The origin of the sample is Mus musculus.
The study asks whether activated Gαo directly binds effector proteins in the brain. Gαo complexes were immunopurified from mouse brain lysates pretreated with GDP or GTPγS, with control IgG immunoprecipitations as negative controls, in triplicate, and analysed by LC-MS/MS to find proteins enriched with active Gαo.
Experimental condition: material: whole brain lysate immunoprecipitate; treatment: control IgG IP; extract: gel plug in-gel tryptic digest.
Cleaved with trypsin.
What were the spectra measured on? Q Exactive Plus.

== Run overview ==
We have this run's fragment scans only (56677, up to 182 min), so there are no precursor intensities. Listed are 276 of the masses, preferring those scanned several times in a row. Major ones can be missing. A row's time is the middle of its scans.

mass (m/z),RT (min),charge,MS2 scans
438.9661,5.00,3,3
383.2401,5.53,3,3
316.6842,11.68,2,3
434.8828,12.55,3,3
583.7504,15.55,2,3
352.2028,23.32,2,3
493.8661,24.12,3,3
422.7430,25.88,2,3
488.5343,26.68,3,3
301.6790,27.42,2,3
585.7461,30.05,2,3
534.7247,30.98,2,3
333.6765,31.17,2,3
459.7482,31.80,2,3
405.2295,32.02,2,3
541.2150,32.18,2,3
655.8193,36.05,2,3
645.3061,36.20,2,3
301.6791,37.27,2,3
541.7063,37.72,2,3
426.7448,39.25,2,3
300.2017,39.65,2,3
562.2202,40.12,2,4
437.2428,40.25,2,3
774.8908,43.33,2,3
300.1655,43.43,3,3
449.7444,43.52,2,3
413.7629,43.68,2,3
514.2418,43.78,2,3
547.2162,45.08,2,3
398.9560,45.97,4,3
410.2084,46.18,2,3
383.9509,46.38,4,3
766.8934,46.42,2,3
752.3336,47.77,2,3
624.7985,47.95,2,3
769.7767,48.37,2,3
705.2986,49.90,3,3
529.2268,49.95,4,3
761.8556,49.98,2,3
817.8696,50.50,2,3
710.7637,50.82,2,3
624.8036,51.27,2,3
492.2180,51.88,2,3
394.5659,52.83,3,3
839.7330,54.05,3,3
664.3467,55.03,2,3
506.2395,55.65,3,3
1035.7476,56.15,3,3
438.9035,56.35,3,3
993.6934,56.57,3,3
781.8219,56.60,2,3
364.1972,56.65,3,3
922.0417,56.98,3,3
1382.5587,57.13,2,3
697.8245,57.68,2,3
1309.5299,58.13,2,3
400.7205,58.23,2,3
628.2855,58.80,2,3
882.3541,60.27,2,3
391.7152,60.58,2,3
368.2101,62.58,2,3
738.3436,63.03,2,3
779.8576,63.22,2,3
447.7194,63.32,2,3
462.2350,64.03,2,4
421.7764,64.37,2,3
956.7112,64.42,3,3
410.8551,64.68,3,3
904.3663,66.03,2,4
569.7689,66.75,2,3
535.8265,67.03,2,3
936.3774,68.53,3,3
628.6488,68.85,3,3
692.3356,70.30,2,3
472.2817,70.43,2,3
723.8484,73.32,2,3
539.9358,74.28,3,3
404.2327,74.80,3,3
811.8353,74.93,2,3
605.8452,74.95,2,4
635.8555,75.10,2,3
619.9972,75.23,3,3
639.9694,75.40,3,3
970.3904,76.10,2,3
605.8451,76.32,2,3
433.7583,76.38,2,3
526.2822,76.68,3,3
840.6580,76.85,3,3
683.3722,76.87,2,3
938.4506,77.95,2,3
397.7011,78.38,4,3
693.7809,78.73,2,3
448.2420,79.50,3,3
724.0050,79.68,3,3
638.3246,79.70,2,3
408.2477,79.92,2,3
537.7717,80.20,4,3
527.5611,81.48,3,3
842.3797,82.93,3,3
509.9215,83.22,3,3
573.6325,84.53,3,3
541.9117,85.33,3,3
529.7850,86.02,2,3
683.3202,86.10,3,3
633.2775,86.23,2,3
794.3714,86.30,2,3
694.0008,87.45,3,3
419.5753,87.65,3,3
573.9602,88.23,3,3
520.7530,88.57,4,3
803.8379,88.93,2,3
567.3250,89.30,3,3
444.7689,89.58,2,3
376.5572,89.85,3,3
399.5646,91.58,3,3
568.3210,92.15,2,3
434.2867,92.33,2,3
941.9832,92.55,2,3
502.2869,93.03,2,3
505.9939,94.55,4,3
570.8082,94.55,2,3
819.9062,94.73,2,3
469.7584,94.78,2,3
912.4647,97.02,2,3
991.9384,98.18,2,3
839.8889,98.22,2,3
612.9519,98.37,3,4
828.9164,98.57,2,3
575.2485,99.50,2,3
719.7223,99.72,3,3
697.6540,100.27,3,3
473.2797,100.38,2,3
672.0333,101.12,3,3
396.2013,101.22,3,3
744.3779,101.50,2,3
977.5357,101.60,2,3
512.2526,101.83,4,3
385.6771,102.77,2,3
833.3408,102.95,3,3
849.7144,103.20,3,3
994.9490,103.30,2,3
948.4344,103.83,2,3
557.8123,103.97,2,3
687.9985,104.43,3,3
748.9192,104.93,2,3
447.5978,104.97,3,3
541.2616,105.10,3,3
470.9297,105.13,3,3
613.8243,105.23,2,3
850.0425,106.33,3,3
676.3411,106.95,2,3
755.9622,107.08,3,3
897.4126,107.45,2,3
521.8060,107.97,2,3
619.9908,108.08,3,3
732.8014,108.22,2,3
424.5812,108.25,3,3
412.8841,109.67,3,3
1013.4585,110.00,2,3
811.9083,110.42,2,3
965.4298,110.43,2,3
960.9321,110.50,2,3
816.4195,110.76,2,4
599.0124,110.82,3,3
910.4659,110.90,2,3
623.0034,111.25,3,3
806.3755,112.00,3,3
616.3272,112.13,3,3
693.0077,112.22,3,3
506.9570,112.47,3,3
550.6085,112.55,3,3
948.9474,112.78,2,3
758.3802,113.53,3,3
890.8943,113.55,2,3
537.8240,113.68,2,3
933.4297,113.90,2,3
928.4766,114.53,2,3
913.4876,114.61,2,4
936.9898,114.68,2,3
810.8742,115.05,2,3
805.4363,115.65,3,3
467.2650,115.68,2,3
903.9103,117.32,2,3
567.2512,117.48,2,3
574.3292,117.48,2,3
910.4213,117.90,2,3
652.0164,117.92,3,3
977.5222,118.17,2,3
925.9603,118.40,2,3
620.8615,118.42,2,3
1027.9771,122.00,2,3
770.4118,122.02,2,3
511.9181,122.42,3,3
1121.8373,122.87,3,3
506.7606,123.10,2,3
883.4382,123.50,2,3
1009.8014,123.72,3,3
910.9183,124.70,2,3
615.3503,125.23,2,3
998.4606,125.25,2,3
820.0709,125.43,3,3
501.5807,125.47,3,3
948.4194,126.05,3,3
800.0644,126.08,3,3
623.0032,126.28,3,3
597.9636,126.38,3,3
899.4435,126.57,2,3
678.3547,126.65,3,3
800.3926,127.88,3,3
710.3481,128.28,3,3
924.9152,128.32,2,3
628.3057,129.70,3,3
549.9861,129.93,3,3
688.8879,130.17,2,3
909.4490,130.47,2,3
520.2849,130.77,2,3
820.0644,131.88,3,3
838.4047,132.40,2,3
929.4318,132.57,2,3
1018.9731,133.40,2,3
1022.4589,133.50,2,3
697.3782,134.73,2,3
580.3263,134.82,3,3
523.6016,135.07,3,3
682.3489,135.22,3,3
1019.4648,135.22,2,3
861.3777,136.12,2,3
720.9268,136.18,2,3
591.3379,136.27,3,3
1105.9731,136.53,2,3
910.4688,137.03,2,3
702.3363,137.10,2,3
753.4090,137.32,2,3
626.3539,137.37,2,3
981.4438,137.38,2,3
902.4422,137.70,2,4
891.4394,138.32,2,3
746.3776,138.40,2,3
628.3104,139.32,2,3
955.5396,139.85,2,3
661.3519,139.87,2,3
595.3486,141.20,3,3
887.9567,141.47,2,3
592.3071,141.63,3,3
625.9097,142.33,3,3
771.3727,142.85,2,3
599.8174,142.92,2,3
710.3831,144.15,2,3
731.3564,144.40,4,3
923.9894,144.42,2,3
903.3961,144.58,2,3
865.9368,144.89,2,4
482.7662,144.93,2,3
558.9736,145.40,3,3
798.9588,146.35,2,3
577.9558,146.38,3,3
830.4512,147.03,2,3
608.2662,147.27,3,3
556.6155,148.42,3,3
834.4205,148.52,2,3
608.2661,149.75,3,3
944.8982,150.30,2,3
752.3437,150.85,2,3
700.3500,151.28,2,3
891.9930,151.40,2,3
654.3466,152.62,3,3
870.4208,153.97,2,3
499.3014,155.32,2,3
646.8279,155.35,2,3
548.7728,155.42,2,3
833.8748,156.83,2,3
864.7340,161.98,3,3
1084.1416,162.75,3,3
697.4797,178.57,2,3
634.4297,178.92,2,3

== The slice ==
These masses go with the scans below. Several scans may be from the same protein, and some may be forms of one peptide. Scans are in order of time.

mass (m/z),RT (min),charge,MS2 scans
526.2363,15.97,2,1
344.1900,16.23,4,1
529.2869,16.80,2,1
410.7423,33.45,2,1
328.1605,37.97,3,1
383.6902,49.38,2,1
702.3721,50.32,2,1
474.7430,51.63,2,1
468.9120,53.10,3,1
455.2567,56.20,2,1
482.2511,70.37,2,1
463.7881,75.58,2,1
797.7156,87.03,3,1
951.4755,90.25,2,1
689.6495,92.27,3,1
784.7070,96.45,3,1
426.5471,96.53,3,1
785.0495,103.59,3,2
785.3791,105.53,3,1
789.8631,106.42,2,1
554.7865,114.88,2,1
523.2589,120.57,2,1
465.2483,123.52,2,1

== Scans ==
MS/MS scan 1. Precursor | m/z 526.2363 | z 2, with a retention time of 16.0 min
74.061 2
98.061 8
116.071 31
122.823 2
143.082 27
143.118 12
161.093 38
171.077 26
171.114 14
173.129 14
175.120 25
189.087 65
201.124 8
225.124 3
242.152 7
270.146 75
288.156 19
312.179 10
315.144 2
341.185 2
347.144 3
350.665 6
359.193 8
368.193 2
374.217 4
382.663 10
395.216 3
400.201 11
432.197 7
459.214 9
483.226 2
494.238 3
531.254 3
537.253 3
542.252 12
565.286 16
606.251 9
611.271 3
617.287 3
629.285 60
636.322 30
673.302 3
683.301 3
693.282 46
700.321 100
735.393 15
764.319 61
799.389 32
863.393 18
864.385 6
Call: STVASM[Oxidation]M[Oxidation]HR
Confidence: 99%
From: Calcium/calmodulin-dependent protein kinase type II subunit beta (Camk2b, P28652) (or a close relative)
Annotation: 700.321 y6-CH4SO, 270.146 b3-H2O, 189.087 b2, 764.319 y6, 629.285 y5-CH4SO, 693.282 y5, 161.093 a2, 799.389 y7-CH4SO, 171.077 b2-H2O, 175.120 y1, 288.156 b3, 863.393 y7, 173.129 TV-CO internal, 171.114 VA internal, 542.252 y4-CH4SO, 143.118 VA-CO internal, 400.201 y7-CH4SO²⁺, 312.179 y2, 382.663 y6²⁺, 459.214 y3, 606.251 y4, 359.193 b4, 201.124 TV internal, 432.197 y7²⁺, 350.665 y6-CH4SO²⁺, 494.238 parent-CH4SO²⁺, 347.144 y5²⁺, 395.216 y3-CH4SO, 315.144 y5-CH4SO²⁺, 341.185 b4-H2O, 74.061 immonium T

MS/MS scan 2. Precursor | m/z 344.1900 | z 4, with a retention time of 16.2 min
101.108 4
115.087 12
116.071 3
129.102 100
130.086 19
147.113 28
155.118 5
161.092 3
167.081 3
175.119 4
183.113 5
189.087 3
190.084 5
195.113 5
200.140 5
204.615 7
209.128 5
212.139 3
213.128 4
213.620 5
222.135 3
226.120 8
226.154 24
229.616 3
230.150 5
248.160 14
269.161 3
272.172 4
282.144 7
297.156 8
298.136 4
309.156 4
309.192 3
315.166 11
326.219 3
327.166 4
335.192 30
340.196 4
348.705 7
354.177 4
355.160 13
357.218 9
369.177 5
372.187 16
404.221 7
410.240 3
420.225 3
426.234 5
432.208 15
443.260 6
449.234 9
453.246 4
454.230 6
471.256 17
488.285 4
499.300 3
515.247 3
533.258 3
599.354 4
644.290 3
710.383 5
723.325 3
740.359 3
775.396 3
Call: KADGVKPQTNSTK
Confidence: 99%
From: Calcium/calmodulin-dependent protein kinase type II subunit beta (Camk2b, P28652)
Annotation: 129.102 y1-H2O, 335.192 y3, 147.113 y1, 226.154 KP internal, 130.086 y1-NH3, 471.256 b5, 372.187 b4, 432.208 y4-NH3, 248.160 y2, 355.160 b4-NH3, 315.166 b3, 449.234 y4, 297.156 b3-H2O, 226.120 PQ internal, 404.221 b8-NH3²⁺, 348.705 b7²⁺, 443.260 a5, 454.230 b5-NH3, 230.150 y2-H2O, 183.113 b2-NH3, 200.140 b2, 298.136 b3-NH3, 309.156 PQT-H2O internal, 599.354 b6, 101.108 a1, 327.166 PQT internal, 453.246 b5-H2O, 354.177 b4-H2O, 340.196 b7-NH3²⁺, 116.071 y2-NH3²⁺, 161.092 ST-CO internal, 533.258 y5-NH3, 775.396 y7, 189.087 ST internal

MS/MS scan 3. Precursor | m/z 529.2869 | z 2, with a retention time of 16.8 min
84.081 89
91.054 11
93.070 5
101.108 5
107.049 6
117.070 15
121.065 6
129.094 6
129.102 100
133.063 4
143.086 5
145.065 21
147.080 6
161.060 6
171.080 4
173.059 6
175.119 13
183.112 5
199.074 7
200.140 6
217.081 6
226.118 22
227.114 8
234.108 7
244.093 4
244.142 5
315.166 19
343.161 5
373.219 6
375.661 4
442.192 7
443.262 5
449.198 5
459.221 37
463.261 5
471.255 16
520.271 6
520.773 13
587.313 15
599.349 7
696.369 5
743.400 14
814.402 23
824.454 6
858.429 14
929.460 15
Compared with scan 2, this peptide measures about 316.17 Da lighter. Recurring here: that scan's b2, b3, b5 and b6. Moved by the same mass: scan 2's y4 to 133.063 (y1 here), y7 to 459.221 (y4 here).
Call: KADGVKPQTN
Confidence: 99%
From: Calcium/calmodulin-dependent protein kinase type II subunit beta (Camk2b, P28652)
Annotation: 84.081 immonium K-NH3, 459.221 y4, 315.166 b3, 471.255 b5, 929.460 y9, 587.313 y5, 858.429 y8, 743.400 y7, 520.773 parent-NH3²⁺, 234.108 y2, 442.192 y4-NH3, 599.349 b6, 200.140 b2, 217.081 y2-NH3, 520.271 parent-H2O²⁺, 824.454 b8, 183.112 b2-NH3, 443.262 a5, 101.108 a1, 343.161 ADGV internal, 463.261 b9²⁺, 244.093 ADG internal, 133.063 y1

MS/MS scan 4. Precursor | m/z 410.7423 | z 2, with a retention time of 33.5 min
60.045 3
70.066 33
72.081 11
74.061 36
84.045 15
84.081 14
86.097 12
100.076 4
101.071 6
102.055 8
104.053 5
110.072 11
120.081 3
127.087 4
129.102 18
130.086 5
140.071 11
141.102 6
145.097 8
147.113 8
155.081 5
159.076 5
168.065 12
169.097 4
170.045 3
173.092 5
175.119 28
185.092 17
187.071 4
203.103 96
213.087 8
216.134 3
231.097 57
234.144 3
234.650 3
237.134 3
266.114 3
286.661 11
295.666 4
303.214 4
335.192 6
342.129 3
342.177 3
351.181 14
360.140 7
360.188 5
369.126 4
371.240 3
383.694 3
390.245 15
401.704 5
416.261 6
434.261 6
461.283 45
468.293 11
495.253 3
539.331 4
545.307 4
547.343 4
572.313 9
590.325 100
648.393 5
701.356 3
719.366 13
Call: ATTLVTSK
Confidence: 90%
From: Rho GTPase-activating protein 39 (Arhgap39, P59281)
Annotation: 74.061 immonium T, 129.102 y1-H2O, 84.081 immonium K-NH3, 86.097 immonium L/I, 72.081 immonium V, 147.113 y1, 145.097 a2, 434.261 y4, 335.192 y3, 155.081 b2-H2O, 173.092 b2, 648.393 y6, 130.086 y1-NH3, 547.343 y5, 216.134 y2-H2O, 234.144 y2, 60.045 immonium S

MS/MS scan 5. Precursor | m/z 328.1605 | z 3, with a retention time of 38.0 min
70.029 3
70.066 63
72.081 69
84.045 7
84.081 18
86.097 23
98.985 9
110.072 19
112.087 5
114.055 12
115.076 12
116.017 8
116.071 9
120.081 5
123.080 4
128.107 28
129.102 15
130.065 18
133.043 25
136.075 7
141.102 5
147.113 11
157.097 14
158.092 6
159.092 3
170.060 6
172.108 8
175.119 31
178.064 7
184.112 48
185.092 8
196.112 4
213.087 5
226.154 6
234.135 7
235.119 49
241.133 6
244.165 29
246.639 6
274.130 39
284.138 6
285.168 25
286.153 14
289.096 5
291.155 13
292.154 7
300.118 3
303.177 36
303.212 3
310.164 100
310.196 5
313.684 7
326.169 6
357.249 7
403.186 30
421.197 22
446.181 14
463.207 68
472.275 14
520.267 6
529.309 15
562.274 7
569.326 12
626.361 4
Call: HPWVC[Carbamidomethyl]QR
Confidence: 99%
From: Calcium/calmodulin-dependent protein kinase type II subunit beta (Camk2b, P28652) (or a close relative)
Annotation: 72.081 immonium V, 463.207 y3, 70.066 immonium P, 235.119 b2, 303.177 y2, 175.119 y1, 403.186 b3-H2O, 285.168 y2-H2O, 133.043 immonium C(cam), 421.197 b3, 110.072 immonium H, 286.153 y2-NH3, 446.181 y3-NH3, 84.045 immonium Q-NH3, 562.274 y4, 520.267 b4, 158.092 y1-NH3, 284.138 PW internal, 289.096 C[Carbamidomethyl]Q internal, 112.087 immonium R-NH3, 159.092 immonium W

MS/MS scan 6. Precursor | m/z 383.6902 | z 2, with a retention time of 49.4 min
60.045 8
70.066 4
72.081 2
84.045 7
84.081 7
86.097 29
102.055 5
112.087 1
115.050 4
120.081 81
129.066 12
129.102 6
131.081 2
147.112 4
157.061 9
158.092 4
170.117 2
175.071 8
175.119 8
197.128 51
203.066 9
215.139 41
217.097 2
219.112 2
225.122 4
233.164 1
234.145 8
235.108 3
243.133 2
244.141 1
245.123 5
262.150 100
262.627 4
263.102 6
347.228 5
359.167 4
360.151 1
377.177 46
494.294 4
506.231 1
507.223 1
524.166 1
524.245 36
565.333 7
Call: no reliable match

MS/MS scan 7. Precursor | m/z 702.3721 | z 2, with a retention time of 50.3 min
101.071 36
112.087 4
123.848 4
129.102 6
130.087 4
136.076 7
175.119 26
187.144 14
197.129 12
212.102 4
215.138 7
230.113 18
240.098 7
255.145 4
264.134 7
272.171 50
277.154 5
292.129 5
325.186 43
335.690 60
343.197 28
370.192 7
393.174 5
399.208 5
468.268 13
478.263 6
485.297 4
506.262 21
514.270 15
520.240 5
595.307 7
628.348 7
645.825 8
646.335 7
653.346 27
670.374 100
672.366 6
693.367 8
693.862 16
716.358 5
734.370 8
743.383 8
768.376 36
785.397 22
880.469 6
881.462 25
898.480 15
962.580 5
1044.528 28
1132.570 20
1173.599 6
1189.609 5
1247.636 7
Call: LTQYIDGQGRPR
Confidence: 99%
From: Calcium/calmodulin-dependent protein kinase type II subunit beta (Camk2b, P28652) (or a close relative)
Annotation: 670.374 y6, 335.690 y6²⁺, 272.171 y2, 325.186 b3-H2O, 101.071 immonium Q, 768.376 y7-NH3, 1044.528 y9-NH3, 343.197 b3, 653.346 y6-NH3, 175.119 y1, 881.462 y8-NH3, 785.397 y7, 506.262 b4, 1132.570 b10, 230.113 TQ internal, 693.862 parent-NH3²⁺, 898.480 y8, 187.144 a2, 468.268 y4-NH3, 197.129 b2-H2O, 693.367 parent-H2O²⁺, 645.825 y11²⁺, 734.370 b6, 215.138 b2, 595.307 y10²⁺, 264.134 QY-CO internal, 136.076 immonium Y, 478.263 a4, 880.469 y8-H2O, 277.154 YI internal, 292.129 QY internal, 1189.609 y10, 520.240 QYID internal, 393.174 TQY internal, 399.208 GQGR internal, 716.358 b6-H2O, 255.145 y2-NH3, 485.297 y4, 212.102 TQ-H2O internal, 112.087 immonium R-NH3

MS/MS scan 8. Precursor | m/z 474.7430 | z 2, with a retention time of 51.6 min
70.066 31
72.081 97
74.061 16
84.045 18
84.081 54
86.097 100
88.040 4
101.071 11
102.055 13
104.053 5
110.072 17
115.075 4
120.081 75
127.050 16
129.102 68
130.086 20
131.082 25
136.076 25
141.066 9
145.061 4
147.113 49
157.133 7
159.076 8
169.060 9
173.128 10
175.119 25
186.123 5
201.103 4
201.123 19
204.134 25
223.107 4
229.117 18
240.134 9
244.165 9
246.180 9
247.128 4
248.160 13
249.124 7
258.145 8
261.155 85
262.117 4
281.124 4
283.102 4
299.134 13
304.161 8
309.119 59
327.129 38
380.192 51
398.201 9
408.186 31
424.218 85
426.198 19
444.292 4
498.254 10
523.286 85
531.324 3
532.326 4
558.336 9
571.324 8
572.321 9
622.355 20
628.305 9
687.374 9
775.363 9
Call: [Gln->pyro-Glu]-QGGTVVYGGK
Confidence: 99%
From: Alpha-aminoadipic semialdehyde dehydrogenase (Aldh7a1, Q9DBF1)
Annotation: 72.081 immonium V, 261.155 y3, 424.218 y4, 523.286 y5, 129.102 y1-H2O, 309.119 b4-H2O, 84.081 immonium K-NH3, 147.113 y1, 327.129 b4, 408.186 b5-H2O, 204.134 y2, 131.082 GT-CO internal, 136.076 immonium Y, 130.086 y1-NH3, 622.355 y6, 426.198 b5, 201.123 TV internal, 84.045 a1, 74.061 immonium T, 299.134 a4, 101.071 immonium Q, 173.128 TV-CO internal, 398.201 a5, 141.066 a2, 169.060 b2, 240.134 GTV-H2O internal, 159.076 GT internal, 258.145 GTV internal, 186.123 y2-H2O

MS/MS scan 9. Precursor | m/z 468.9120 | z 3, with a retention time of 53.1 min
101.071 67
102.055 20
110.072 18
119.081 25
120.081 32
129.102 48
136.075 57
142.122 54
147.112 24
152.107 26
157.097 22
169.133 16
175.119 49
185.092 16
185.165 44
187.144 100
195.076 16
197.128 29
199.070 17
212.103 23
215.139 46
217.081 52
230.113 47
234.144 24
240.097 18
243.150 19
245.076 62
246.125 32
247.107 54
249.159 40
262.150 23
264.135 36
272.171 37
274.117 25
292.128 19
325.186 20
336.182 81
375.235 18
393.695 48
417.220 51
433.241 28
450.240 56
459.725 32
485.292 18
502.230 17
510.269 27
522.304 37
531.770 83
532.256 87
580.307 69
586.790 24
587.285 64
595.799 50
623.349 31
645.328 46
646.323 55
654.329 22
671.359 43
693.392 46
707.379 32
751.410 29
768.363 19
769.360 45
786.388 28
Against scan 7, this peptide measures about 0.98 Da heavier. Recurring here: scan 7's b2, y1, y2 and y4. Moved by the same mass, divided by the ion's charge: scan 7's y6 to 671.359, y6²⁺ to 336.182, y7 to 786.388, y10²⁺ to 595.799, y11²⁺ to 646.323.
Call: LTQYIDGQ[Deamidated]GRPR
Confidence: 98%
From: Calcium/calmodulin-dependent protein kinase type II subunit beta (Camk2b, P28652) (or a close relative)
Annotation: 187.144 a2, 531.770 y9²⁺, 336.182 y6²⁺, 101.071 immonium Q, 587.285 y10-NH3²⁺, 136.075 immonium Y, 450.240 y8²⁺, 646.323 y11²⁺, 595.799 y10²⁺, 175.119 y1, 393.695 y7²⁺, 230.113 TQ internal, 215.139 b2, 769.360 y7-NH3, 671.359 y6, 272.171 y2, 264.135 QY-CO internal, 197.128 b2-H2O, 786.388 y7, 586.790 y10-H2O²⁺, 212.103 TQ-H2O internal, 654.329 y6-NH3, 325.186 b3-H2O, 243.150 y4²⁺, 292.128 QY internal, 768.363 y7-H2O, 485.292 y4

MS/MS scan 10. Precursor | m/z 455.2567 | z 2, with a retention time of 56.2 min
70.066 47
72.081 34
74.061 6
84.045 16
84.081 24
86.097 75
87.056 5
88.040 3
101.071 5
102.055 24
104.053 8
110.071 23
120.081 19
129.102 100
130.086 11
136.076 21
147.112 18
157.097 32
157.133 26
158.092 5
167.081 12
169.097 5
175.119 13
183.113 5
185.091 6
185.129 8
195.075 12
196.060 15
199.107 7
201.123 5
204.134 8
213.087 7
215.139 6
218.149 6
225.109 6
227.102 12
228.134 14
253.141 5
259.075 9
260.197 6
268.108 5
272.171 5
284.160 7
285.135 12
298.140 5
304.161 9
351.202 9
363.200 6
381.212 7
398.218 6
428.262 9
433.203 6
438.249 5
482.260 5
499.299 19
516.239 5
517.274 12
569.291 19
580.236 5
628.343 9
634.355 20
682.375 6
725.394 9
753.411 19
Call: GVAISTYAK
Confidence: 99%
From: Rho GTPase-activating protein 39 (Arhgap39, P59281)
Annotation: 129.102 a2, 86.097 immonium L/I, 72.081 immonium V, 157.097 b2, 157.133 AI-CO internal, 84.081 immonium K-NH3, 136.076 immonium Y, 753.411 y7, 569.291 y5, 147.112 y1, 228.134 b3, 130.086 y1-NH3, 185.129 AI internal, 381.212 y3, 682.375 y6, 218.149 y2, 363.200 y3-H2O, 74.061 immonium T, 482.260 y4, 201.123 y2-NH3

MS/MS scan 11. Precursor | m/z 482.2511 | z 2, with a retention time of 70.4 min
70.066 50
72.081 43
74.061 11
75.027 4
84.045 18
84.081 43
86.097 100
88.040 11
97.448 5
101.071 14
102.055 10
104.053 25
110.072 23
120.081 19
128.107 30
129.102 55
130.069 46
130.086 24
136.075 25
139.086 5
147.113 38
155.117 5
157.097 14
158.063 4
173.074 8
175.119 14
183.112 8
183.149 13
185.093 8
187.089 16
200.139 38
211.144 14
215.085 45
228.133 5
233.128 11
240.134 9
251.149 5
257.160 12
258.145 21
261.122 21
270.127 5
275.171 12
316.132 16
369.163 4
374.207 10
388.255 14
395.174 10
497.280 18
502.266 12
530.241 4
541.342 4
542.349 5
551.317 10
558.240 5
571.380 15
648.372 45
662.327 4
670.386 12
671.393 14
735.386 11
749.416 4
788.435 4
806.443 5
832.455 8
Call: [Delta:H(2)C(2)]-MGTPYLQK
Confidence: 85%
Runners-up: anything else (confidence 15%)
From: Dynamin-1 (Dnm1, P39053)
Annotation: 86.097 immonium L/I, 129.102 y1-H2O, 70.066 immonium P, 130.069 a1, 648.372 y5, 215.085 b2, 84.081 immonium K-NH3, 147.113 y1, 104.053 immonium M, 136.075 immonium Y, 130.086 y1-NH3, 261.122 PY internal, 258.145 y2-NH3, 84.045 immonium Q-NH3, 316.132 b3, 187.089 a2, 101.071 immonium Q, 388.255 y3, 257.160 y2-H2O, 275.171 y2, 502.266 PYLQ internal, 233.128 PY-CO internal, 74.061 immonium T, 395.174 b4-H2O, 374.207 PYL internal, 551.317 y4, 806.443 y7, 558.240 b5-H2O, 158.063 b1, 788.435 y7-H2O, 749.416 y6

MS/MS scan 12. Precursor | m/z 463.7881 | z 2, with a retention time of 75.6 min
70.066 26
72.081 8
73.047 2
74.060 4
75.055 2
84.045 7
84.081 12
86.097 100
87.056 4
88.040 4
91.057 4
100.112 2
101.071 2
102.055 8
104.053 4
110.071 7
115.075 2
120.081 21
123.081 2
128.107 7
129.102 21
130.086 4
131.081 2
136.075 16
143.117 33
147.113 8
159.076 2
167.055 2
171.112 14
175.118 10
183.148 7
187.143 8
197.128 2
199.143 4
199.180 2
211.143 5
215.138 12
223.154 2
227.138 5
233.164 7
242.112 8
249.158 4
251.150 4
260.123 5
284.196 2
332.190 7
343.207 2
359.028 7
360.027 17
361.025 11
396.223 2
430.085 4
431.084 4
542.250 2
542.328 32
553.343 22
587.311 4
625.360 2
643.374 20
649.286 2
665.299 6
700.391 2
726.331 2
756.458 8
Call: GIITPIGGAK
Confidence: 99%
From: Kinesin-like protein KIF21B (Kif21b, Q9QXL1)
Annotation: 86.097 immonium L/I, 143.117 a2, 542.328 y6, 70.066 immonium P, 129.102 y1-H2O, 643.374 y7, 171.112 b2, 84.081 immonium K-NH3, 215.138 IT internal, 187.143 IT-CO internal, 756.458 y8, 147.113 y1, 332.190 y4, 183.148 PI-CO internal, 211.143 PI internal, 130.086 y1-NH3, 74.060 immonium T, 284.196 b3, 197.128 IT-H2O internal, 625.360 y7-H2O, 396.223 PIGGA internal

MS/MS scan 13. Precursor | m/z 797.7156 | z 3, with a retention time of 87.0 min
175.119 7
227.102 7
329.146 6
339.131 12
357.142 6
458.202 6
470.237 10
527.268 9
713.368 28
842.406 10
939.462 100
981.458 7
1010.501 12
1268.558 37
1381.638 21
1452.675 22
Call: [Gln->pyro-Glu]-QSASFGSPVHSEALAPESVSHQR
Confidence: 90%
From: MKIAA4127 protein (Bltp3a, Q570Z6)
Annotation: 939.462 y8, 1268.558 b13, 713.368 y6, 1452.675 b15, 1381.638 b14, 1010.501 y9, 339.131 b4-H2O, 842.406 y7, 470.237 y8²⁺, 527.268 y4, 175.119 y1, 981.458 b10, 227.102 PE internal, 357.142 b4, 329.146 a4

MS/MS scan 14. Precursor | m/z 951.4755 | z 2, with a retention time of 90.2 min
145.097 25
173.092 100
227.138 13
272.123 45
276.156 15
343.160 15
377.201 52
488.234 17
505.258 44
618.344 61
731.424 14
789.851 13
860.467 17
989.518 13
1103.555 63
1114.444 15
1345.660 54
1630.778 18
Call: TAVGDLNQNEEILQTEK
Confidence: 99%
From: Glutamate receptor ionotropic, delta-2 (Grid2, Q61625)
Annotation: 173.092 b2, 1103.555 y9, 618.344 y5, 1345.660 y11, 377.201 y3, 272.123 VGD internal, 505.258 y4, 145.097 a2, 1630.778 y14, 488.234 y4-NH3, 860.467 y7, 343.160 DLN internal, 276.156 y2, 731.424 y6, 989.518 y8

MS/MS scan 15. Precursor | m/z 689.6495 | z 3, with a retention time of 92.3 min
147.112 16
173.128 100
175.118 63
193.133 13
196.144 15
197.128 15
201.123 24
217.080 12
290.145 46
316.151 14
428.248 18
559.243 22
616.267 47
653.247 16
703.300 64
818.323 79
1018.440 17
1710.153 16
Call: TVSQQSFDGVSLDSGGPDDR
Confidence: 90%
From: MKIAA4127 protein (Bltp3a, Q570Z6)
Annotation: 173.128 a2, 818.323 y8, 703.300 y7, 175.118 y1, 616.267 y6, 290.145 y2, 201.123 b2, 559.243 y5, 1018.440 y10, 316.151 SLD internal

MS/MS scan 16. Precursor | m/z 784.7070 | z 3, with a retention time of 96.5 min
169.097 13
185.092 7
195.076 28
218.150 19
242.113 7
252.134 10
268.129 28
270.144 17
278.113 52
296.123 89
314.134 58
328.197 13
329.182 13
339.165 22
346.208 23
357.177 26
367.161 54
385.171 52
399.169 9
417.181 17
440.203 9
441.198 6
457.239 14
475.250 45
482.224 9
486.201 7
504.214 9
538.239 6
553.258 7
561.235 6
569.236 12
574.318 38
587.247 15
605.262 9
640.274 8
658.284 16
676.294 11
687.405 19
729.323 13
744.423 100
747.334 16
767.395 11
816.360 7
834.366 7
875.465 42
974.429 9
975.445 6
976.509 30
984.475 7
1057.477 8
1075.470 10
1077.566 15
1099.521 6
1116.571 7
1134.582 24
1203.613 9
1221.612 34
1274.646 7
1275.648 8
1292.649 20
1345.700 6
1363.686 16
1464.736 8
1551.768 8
Call: [Gln->pyro-Glu]-QTTAPATM[Oxidation]STAASGTTMGLVEQAK
Confidence: 99%
From: Calcium/calmodulin-dependent protein kinase type II subunit beta (Camk2b, P28652)
Annotation: 744.423 y7, 296.123 b3-H2O, 314.134 b3, 367.161 b4-H2O, 385.171 b4, 475.250 y4, 875.465 y8, 574.318 y5, 1221.612 y12, 976.509 y9, 195.076 b2-H2O, 357.177 a4, 1134.582 y11, 346.208 y3, 1292.649 y13, 687.405 y6, 218.150 y2, 270.144 TAP internal, 417.181 PATM[Oxidation] internal, 1363.686 y14, 1077.566 y10, 457.239 y4-H2O, 169.097 AP internal, 329.182 y3-NH3, 328.197 y3-H2O, 252.134 TAP-H2O internal, 504.214 PATM[Oxidation]S internal, 482.224 b5, 605.262 PATM[Oxidation]ST internal, 1551.768 y16, 1275.648 y13-H2O M+1, 1464.736 y15, 984.475 y20²⁺, 185.092 a2, 1274.646 y13-H2O, 553.258 b6, 1116.571 y11-H2O

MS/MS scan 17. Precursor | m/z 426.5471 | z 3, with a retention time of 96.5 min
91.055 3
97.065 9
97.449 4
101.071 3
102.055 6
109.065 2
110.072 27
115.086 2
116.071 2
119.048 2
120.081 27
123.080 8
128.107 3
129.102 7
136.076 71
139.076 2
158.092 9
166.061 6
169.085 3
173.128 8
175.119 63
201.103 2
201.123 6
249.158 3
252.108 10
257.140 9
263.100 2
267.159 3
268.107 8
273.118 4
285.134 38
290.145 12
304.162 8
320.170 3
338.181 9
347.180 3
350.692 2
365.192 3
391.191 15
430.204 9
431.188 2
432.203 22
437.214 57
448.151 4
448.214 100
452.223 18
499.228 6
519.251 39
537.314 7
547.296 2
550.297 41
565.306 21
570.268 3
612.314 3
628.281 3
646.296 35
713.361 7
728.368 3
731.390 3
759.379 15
Call: FHFVDLAGSER
Confidence: 99%
From: Kinesin-like protein KIF21B (Kif21b, Q9QXL1) (or a close relative)
Annotation: 448.214 y4, 175.119 y1, 519.251 y5, 285.134 b2, 646.296 b5, 110.072 immonium H, 120.081 immonium F, 432.203 b3, 759.379 b6, 391.191 y3, 257.140 a2, 430.204 y4-H2O, 158.092 y1-NH3, 304.162 y2, 499.228 HFVD internal, 102.055 immonium E, 731.390 a6, 628.281 b5-H2O, 431.188 y4-NH3

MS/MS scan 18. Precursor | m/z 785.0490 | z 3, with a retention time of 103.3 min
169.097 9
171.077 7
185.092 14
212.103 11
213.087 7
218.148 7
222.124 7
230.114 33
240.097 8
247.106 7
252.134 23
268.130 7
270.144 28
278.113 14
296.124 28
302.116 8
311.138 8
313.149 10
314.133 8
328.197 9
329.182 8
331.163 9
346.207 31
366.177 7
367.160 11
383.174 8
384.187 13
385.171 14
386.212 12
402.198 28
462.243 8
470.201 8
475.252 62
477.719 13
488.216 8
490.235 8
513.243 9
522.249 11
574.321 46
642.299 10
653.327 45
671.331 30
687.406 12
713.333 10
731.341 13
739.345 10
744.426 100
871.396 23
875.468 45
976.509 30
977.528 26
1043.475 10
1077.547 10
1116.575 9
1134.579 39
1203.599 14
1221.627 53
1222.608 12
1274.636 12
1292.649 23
Against scan 16, the neutral mass is about 1.03 Da heavier. The peaks in common include scan 16's y6, y7, y8, y9, y10, y11, y12 and y13.
Call: QTTAPATMSTAASGTTMGLVEQAK
Confidence: 99%
From: Calcium/calmodulin-dependent protein kinase type II subunit beta (Camk2b, P28652)
Annotation: 744.426 y7, 475.252 y4, 1221.627 y12, 574.321 y5, 875.468 y8, 653.327 b7-H2O, 1134.579 y11, 230.114 b2, 346.207 y3, 671.331 b7, 976.509 y9, 270.144 TAP internal, 402.198 b4, 252.134 TAP-H2O internal, 871.396 b9-H2O, 1292.649 y13, 1203.599 y12-H2O, 385.171 b4-NH3, 384.187 b4-H2O, 687.406 y6, 1274.636 y13-H2O, 212.103 b2-H2O, 1077.547 y10, 1043.475 b11-H2O, 313.149 b3-H2O, 328.197 y3-H2O, 169.097 AP internal, 331.163 b3, 1116.575 y11-H2O, 488.216 PATMS internal, 314.133 b3-NH3, 329.182 y3-NH3, 218.148 y2, 213.087 b2-NH3

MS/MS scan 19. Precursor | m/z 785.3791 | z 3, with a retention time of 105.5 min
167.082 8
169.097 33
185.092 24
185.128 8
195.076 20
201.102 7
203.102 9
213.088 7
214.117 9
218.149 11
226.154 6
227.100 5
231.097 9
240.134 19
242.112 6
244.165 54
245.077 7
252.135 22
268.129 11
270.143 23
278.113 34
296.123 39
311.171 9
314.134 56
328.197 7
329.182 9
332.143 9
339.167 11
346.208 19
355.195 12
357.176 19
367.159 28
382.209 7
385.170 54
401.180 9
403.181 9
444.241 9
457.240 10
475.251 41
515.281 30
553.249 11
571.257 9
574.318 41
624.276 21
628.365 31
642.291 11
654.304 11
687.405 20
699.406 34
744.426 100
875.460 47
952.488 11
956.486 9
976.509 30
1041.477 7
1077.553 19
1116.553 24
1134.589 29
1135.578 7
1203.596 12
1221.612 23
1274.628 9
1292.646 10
Against scan 18, the neutral mass is about 0.99 Da heavier. Recurring here: that scan's y6, y7, y8, y9, y10, y11, y12 and y13. Moved by the same mass: that scan's b2 to 231.097, b4 to 403.181.
Call: Q[Deamidated]TTAPATMSTAASGTTMGLVEQAK
Confidence: 99%
From: Calcium/calmodulin-dependent protein kinase type II subunit beta (Camk2b, P28652)
Annotation: 744.426 y7, 314.134 b3-H2O, 385.170 b4-H2O, 875.460 y8, 475.251 y4, 574.318 y5, 169.097 AP internal, 976.509 y9, 1134.589 y11, 270.143 TAP internal, 1221.612 y12, 252.135 TAP-H2O internal, 687.405 y6, 357.176 VEQ internal, 1077.553 y10, 240.134 APA internal, 346.208 y3, 1203.596 y12-H2O, 654.304 b7-H2O, 218.149 y2, 339.167 VEQ-H2O internal, 457.240 y4-H2O, 1292.646 y13, 332.143 b3, 329.182 y3-NH3, 1274.628 y13-H2O, 231.097 b2, 203.102 a2, 403.181 b4, 328.197 y3-H2O, 213.088 b2-H2O

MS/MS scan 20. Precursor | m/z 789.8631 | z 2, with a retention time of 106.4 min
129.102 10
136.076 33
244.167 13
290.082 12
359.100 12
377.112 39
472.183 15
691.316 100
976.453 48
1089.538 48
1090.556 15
Call: C[Carbamidomethyl]ESLLGLDPATC[Carbamidomethyl]SR
Confidence: 90%
From: Protein FAM91A1 (Fam91a1, Q3UVG3)
Annotation: 691.316 y6, 976.453 y9, 1089.538 y10, 377.112 b3, 472.183 b4-H2O, 359.100 b3-H2O, 290.082 b2

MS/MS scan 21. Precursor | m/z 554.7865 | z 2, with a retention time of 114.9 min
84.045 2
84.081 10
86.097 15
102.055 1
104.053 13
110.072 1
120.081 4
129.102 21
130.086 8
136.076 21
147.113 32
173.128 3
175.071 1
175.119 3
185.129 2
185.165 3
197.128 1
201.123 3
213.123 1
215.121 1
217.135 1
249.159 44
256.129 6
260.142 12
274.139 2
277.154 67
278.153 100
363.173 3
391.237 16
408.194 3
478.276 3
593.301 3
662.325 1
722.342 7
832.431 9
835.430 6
Call: SSVLEN[Deamidated]FVGR
Confidence: 90%
From: Dynamin-1 (Dnm1, P39053) (or a close relative)
Annotation: 86.097 immonium L/I, 722.342 y6, 256.129 b3-H2O, 835.430 y7, 120.081 immonium F, 593.301 y5, 175.119 y1, 478.276 y4, 274.139 b3, 84.045 immonium E-H2O, 175.071 b2, 102.055 immonium E

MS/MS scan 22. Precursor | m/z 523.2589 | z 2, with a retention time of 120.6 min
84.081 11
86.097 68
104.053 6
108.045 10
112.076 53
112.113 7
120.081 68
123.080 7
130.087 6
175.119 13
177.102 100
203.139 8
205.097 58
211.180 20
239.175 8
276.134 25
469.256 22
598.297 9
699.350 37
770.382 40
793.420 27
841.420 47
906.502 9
Call: GFAATEFFR
Confidence: 99%
From: MKIAA4127 protein (Bltp3a, Q570Z6)
Annotation: 177.102 a2, 120.081 immonium F, 205.097 b2, 841.420 y7, 770.382 y6, 699.350 y5, 276.134 b3, 469.256 y3, 175.119 y1, 598.297 y4

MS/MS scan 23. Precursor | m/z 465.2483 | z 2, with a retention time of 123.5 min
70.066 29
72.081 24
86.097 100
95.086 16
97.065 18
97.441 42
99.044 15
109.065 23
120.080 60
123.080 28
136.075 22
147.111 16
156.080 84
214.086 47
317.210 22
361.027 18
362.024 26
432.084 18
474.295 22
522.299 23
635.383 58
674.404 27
Call: no reliable match

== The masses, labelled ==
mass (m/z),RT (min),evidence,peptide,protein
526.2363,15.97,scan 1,STVASM[Oxidation]M[Oxidation]HR,Camk2b (or a close relative)
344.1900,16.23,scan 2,KADGVKPQTNSTK,Camk2b
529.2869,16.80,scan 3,KADGVKPQTN,Camk2b
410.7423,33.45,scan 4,ATTLVTSK,Arhgap39
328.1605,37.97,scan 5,HPWVC[Carbamidomethyl]QR,Camk2b (or a close relative)
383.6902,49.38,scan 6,unknown,-
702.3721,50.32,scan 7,LTQYIDGQGRPR,Camk2b (or a close relative)
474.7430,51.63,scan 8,[Gln->pyro-Glu]-QGGTVVYGGK,Aldh7a1
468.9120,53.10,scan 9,LTQYIDGQ[Deamidated]GRPR,Camk2b (or a close relative)
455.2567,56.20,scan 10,GVAISTYAK,Arhgap39
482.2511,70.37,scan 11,[Delta:H(2)C(2)]-MGTPYLQK,Dnm1
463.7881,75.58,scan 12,GIITPIGGAK,Kif21b
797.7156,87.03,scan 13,[Gln->pyro-Glu]-QSASFGSPVHSEALAPESVSHQR,Bltp3a
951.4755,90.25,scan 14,TAVGDLNQNEEILQTEK,Grid2
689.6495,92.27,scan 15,TVSQQSFDGVSLDSGGPDDR,Bltp3a
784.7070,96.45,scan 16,[Gln->pyro-Glu]-QTTAPATM[Oxidation]STAASGTTMGLVEQAK,Camk2b
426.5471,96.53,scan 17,FHFVDLAGSER,Kif21b (or a close relative)
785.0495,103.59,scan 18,QTTAPATMSTAASGTTMGLVEQAK,Camk2b
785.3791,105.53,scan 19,Q[Deamidated]TTAPATMSTAASGTTMGLVEQAK,Camk2b
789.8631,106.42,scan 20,C[Carbamidomethyl]ESLLGLDPATC[Carbamidomethyl]SR,Fam91a1
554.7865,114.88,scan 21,SSVLEN[Deamidated]FVGR,Dnm1 (or a close relative)
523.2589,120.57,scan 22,GFAATEFFR,Bltp3a
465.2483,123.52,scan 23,unknown,-

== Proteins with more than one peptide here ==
- Scans 1, 2, 3, 5, 7, 9, 16, 18 and 19: 6 peptides of Calcium/calmodulin-dependent protein kinase type II subunit beta (Camk2b, P28652). These scans cover residues 269-284, 319-342, 348-360 and 498-509 of its 542 residues. 3 of the peptides could also come from a close relative.
- Scans 4 and 10: 2 peptides of Rho GTPase-activating protein 39 (Arhgap39, P59281). These scans cover residues 155-162 and 865-873 of its 1107 residues.
- Scans 11 and 21: 2 peptides of Dynamin-1 (Dnm1, P39053). These scans cover residues 45-54 and 272-279 of its 867 residues. 1 of the peptides could also come from a close relative.
- Scans 12 and 17: 2 peptides of Kinesin-like protein KIF21B (Kif21b, Q9QXL1). These scans cover residues 270-280 and 1284-1293 of its 1668 residues. 1 of the peptides could also come from a close relative.
- Scans 13, 15 and 22: 3 peptides of MKIAA4127 protein (Bltp3a, Q570Z6). These scans cover residues 716-724, 824-846 and 1174-1193 of its 1510 residues.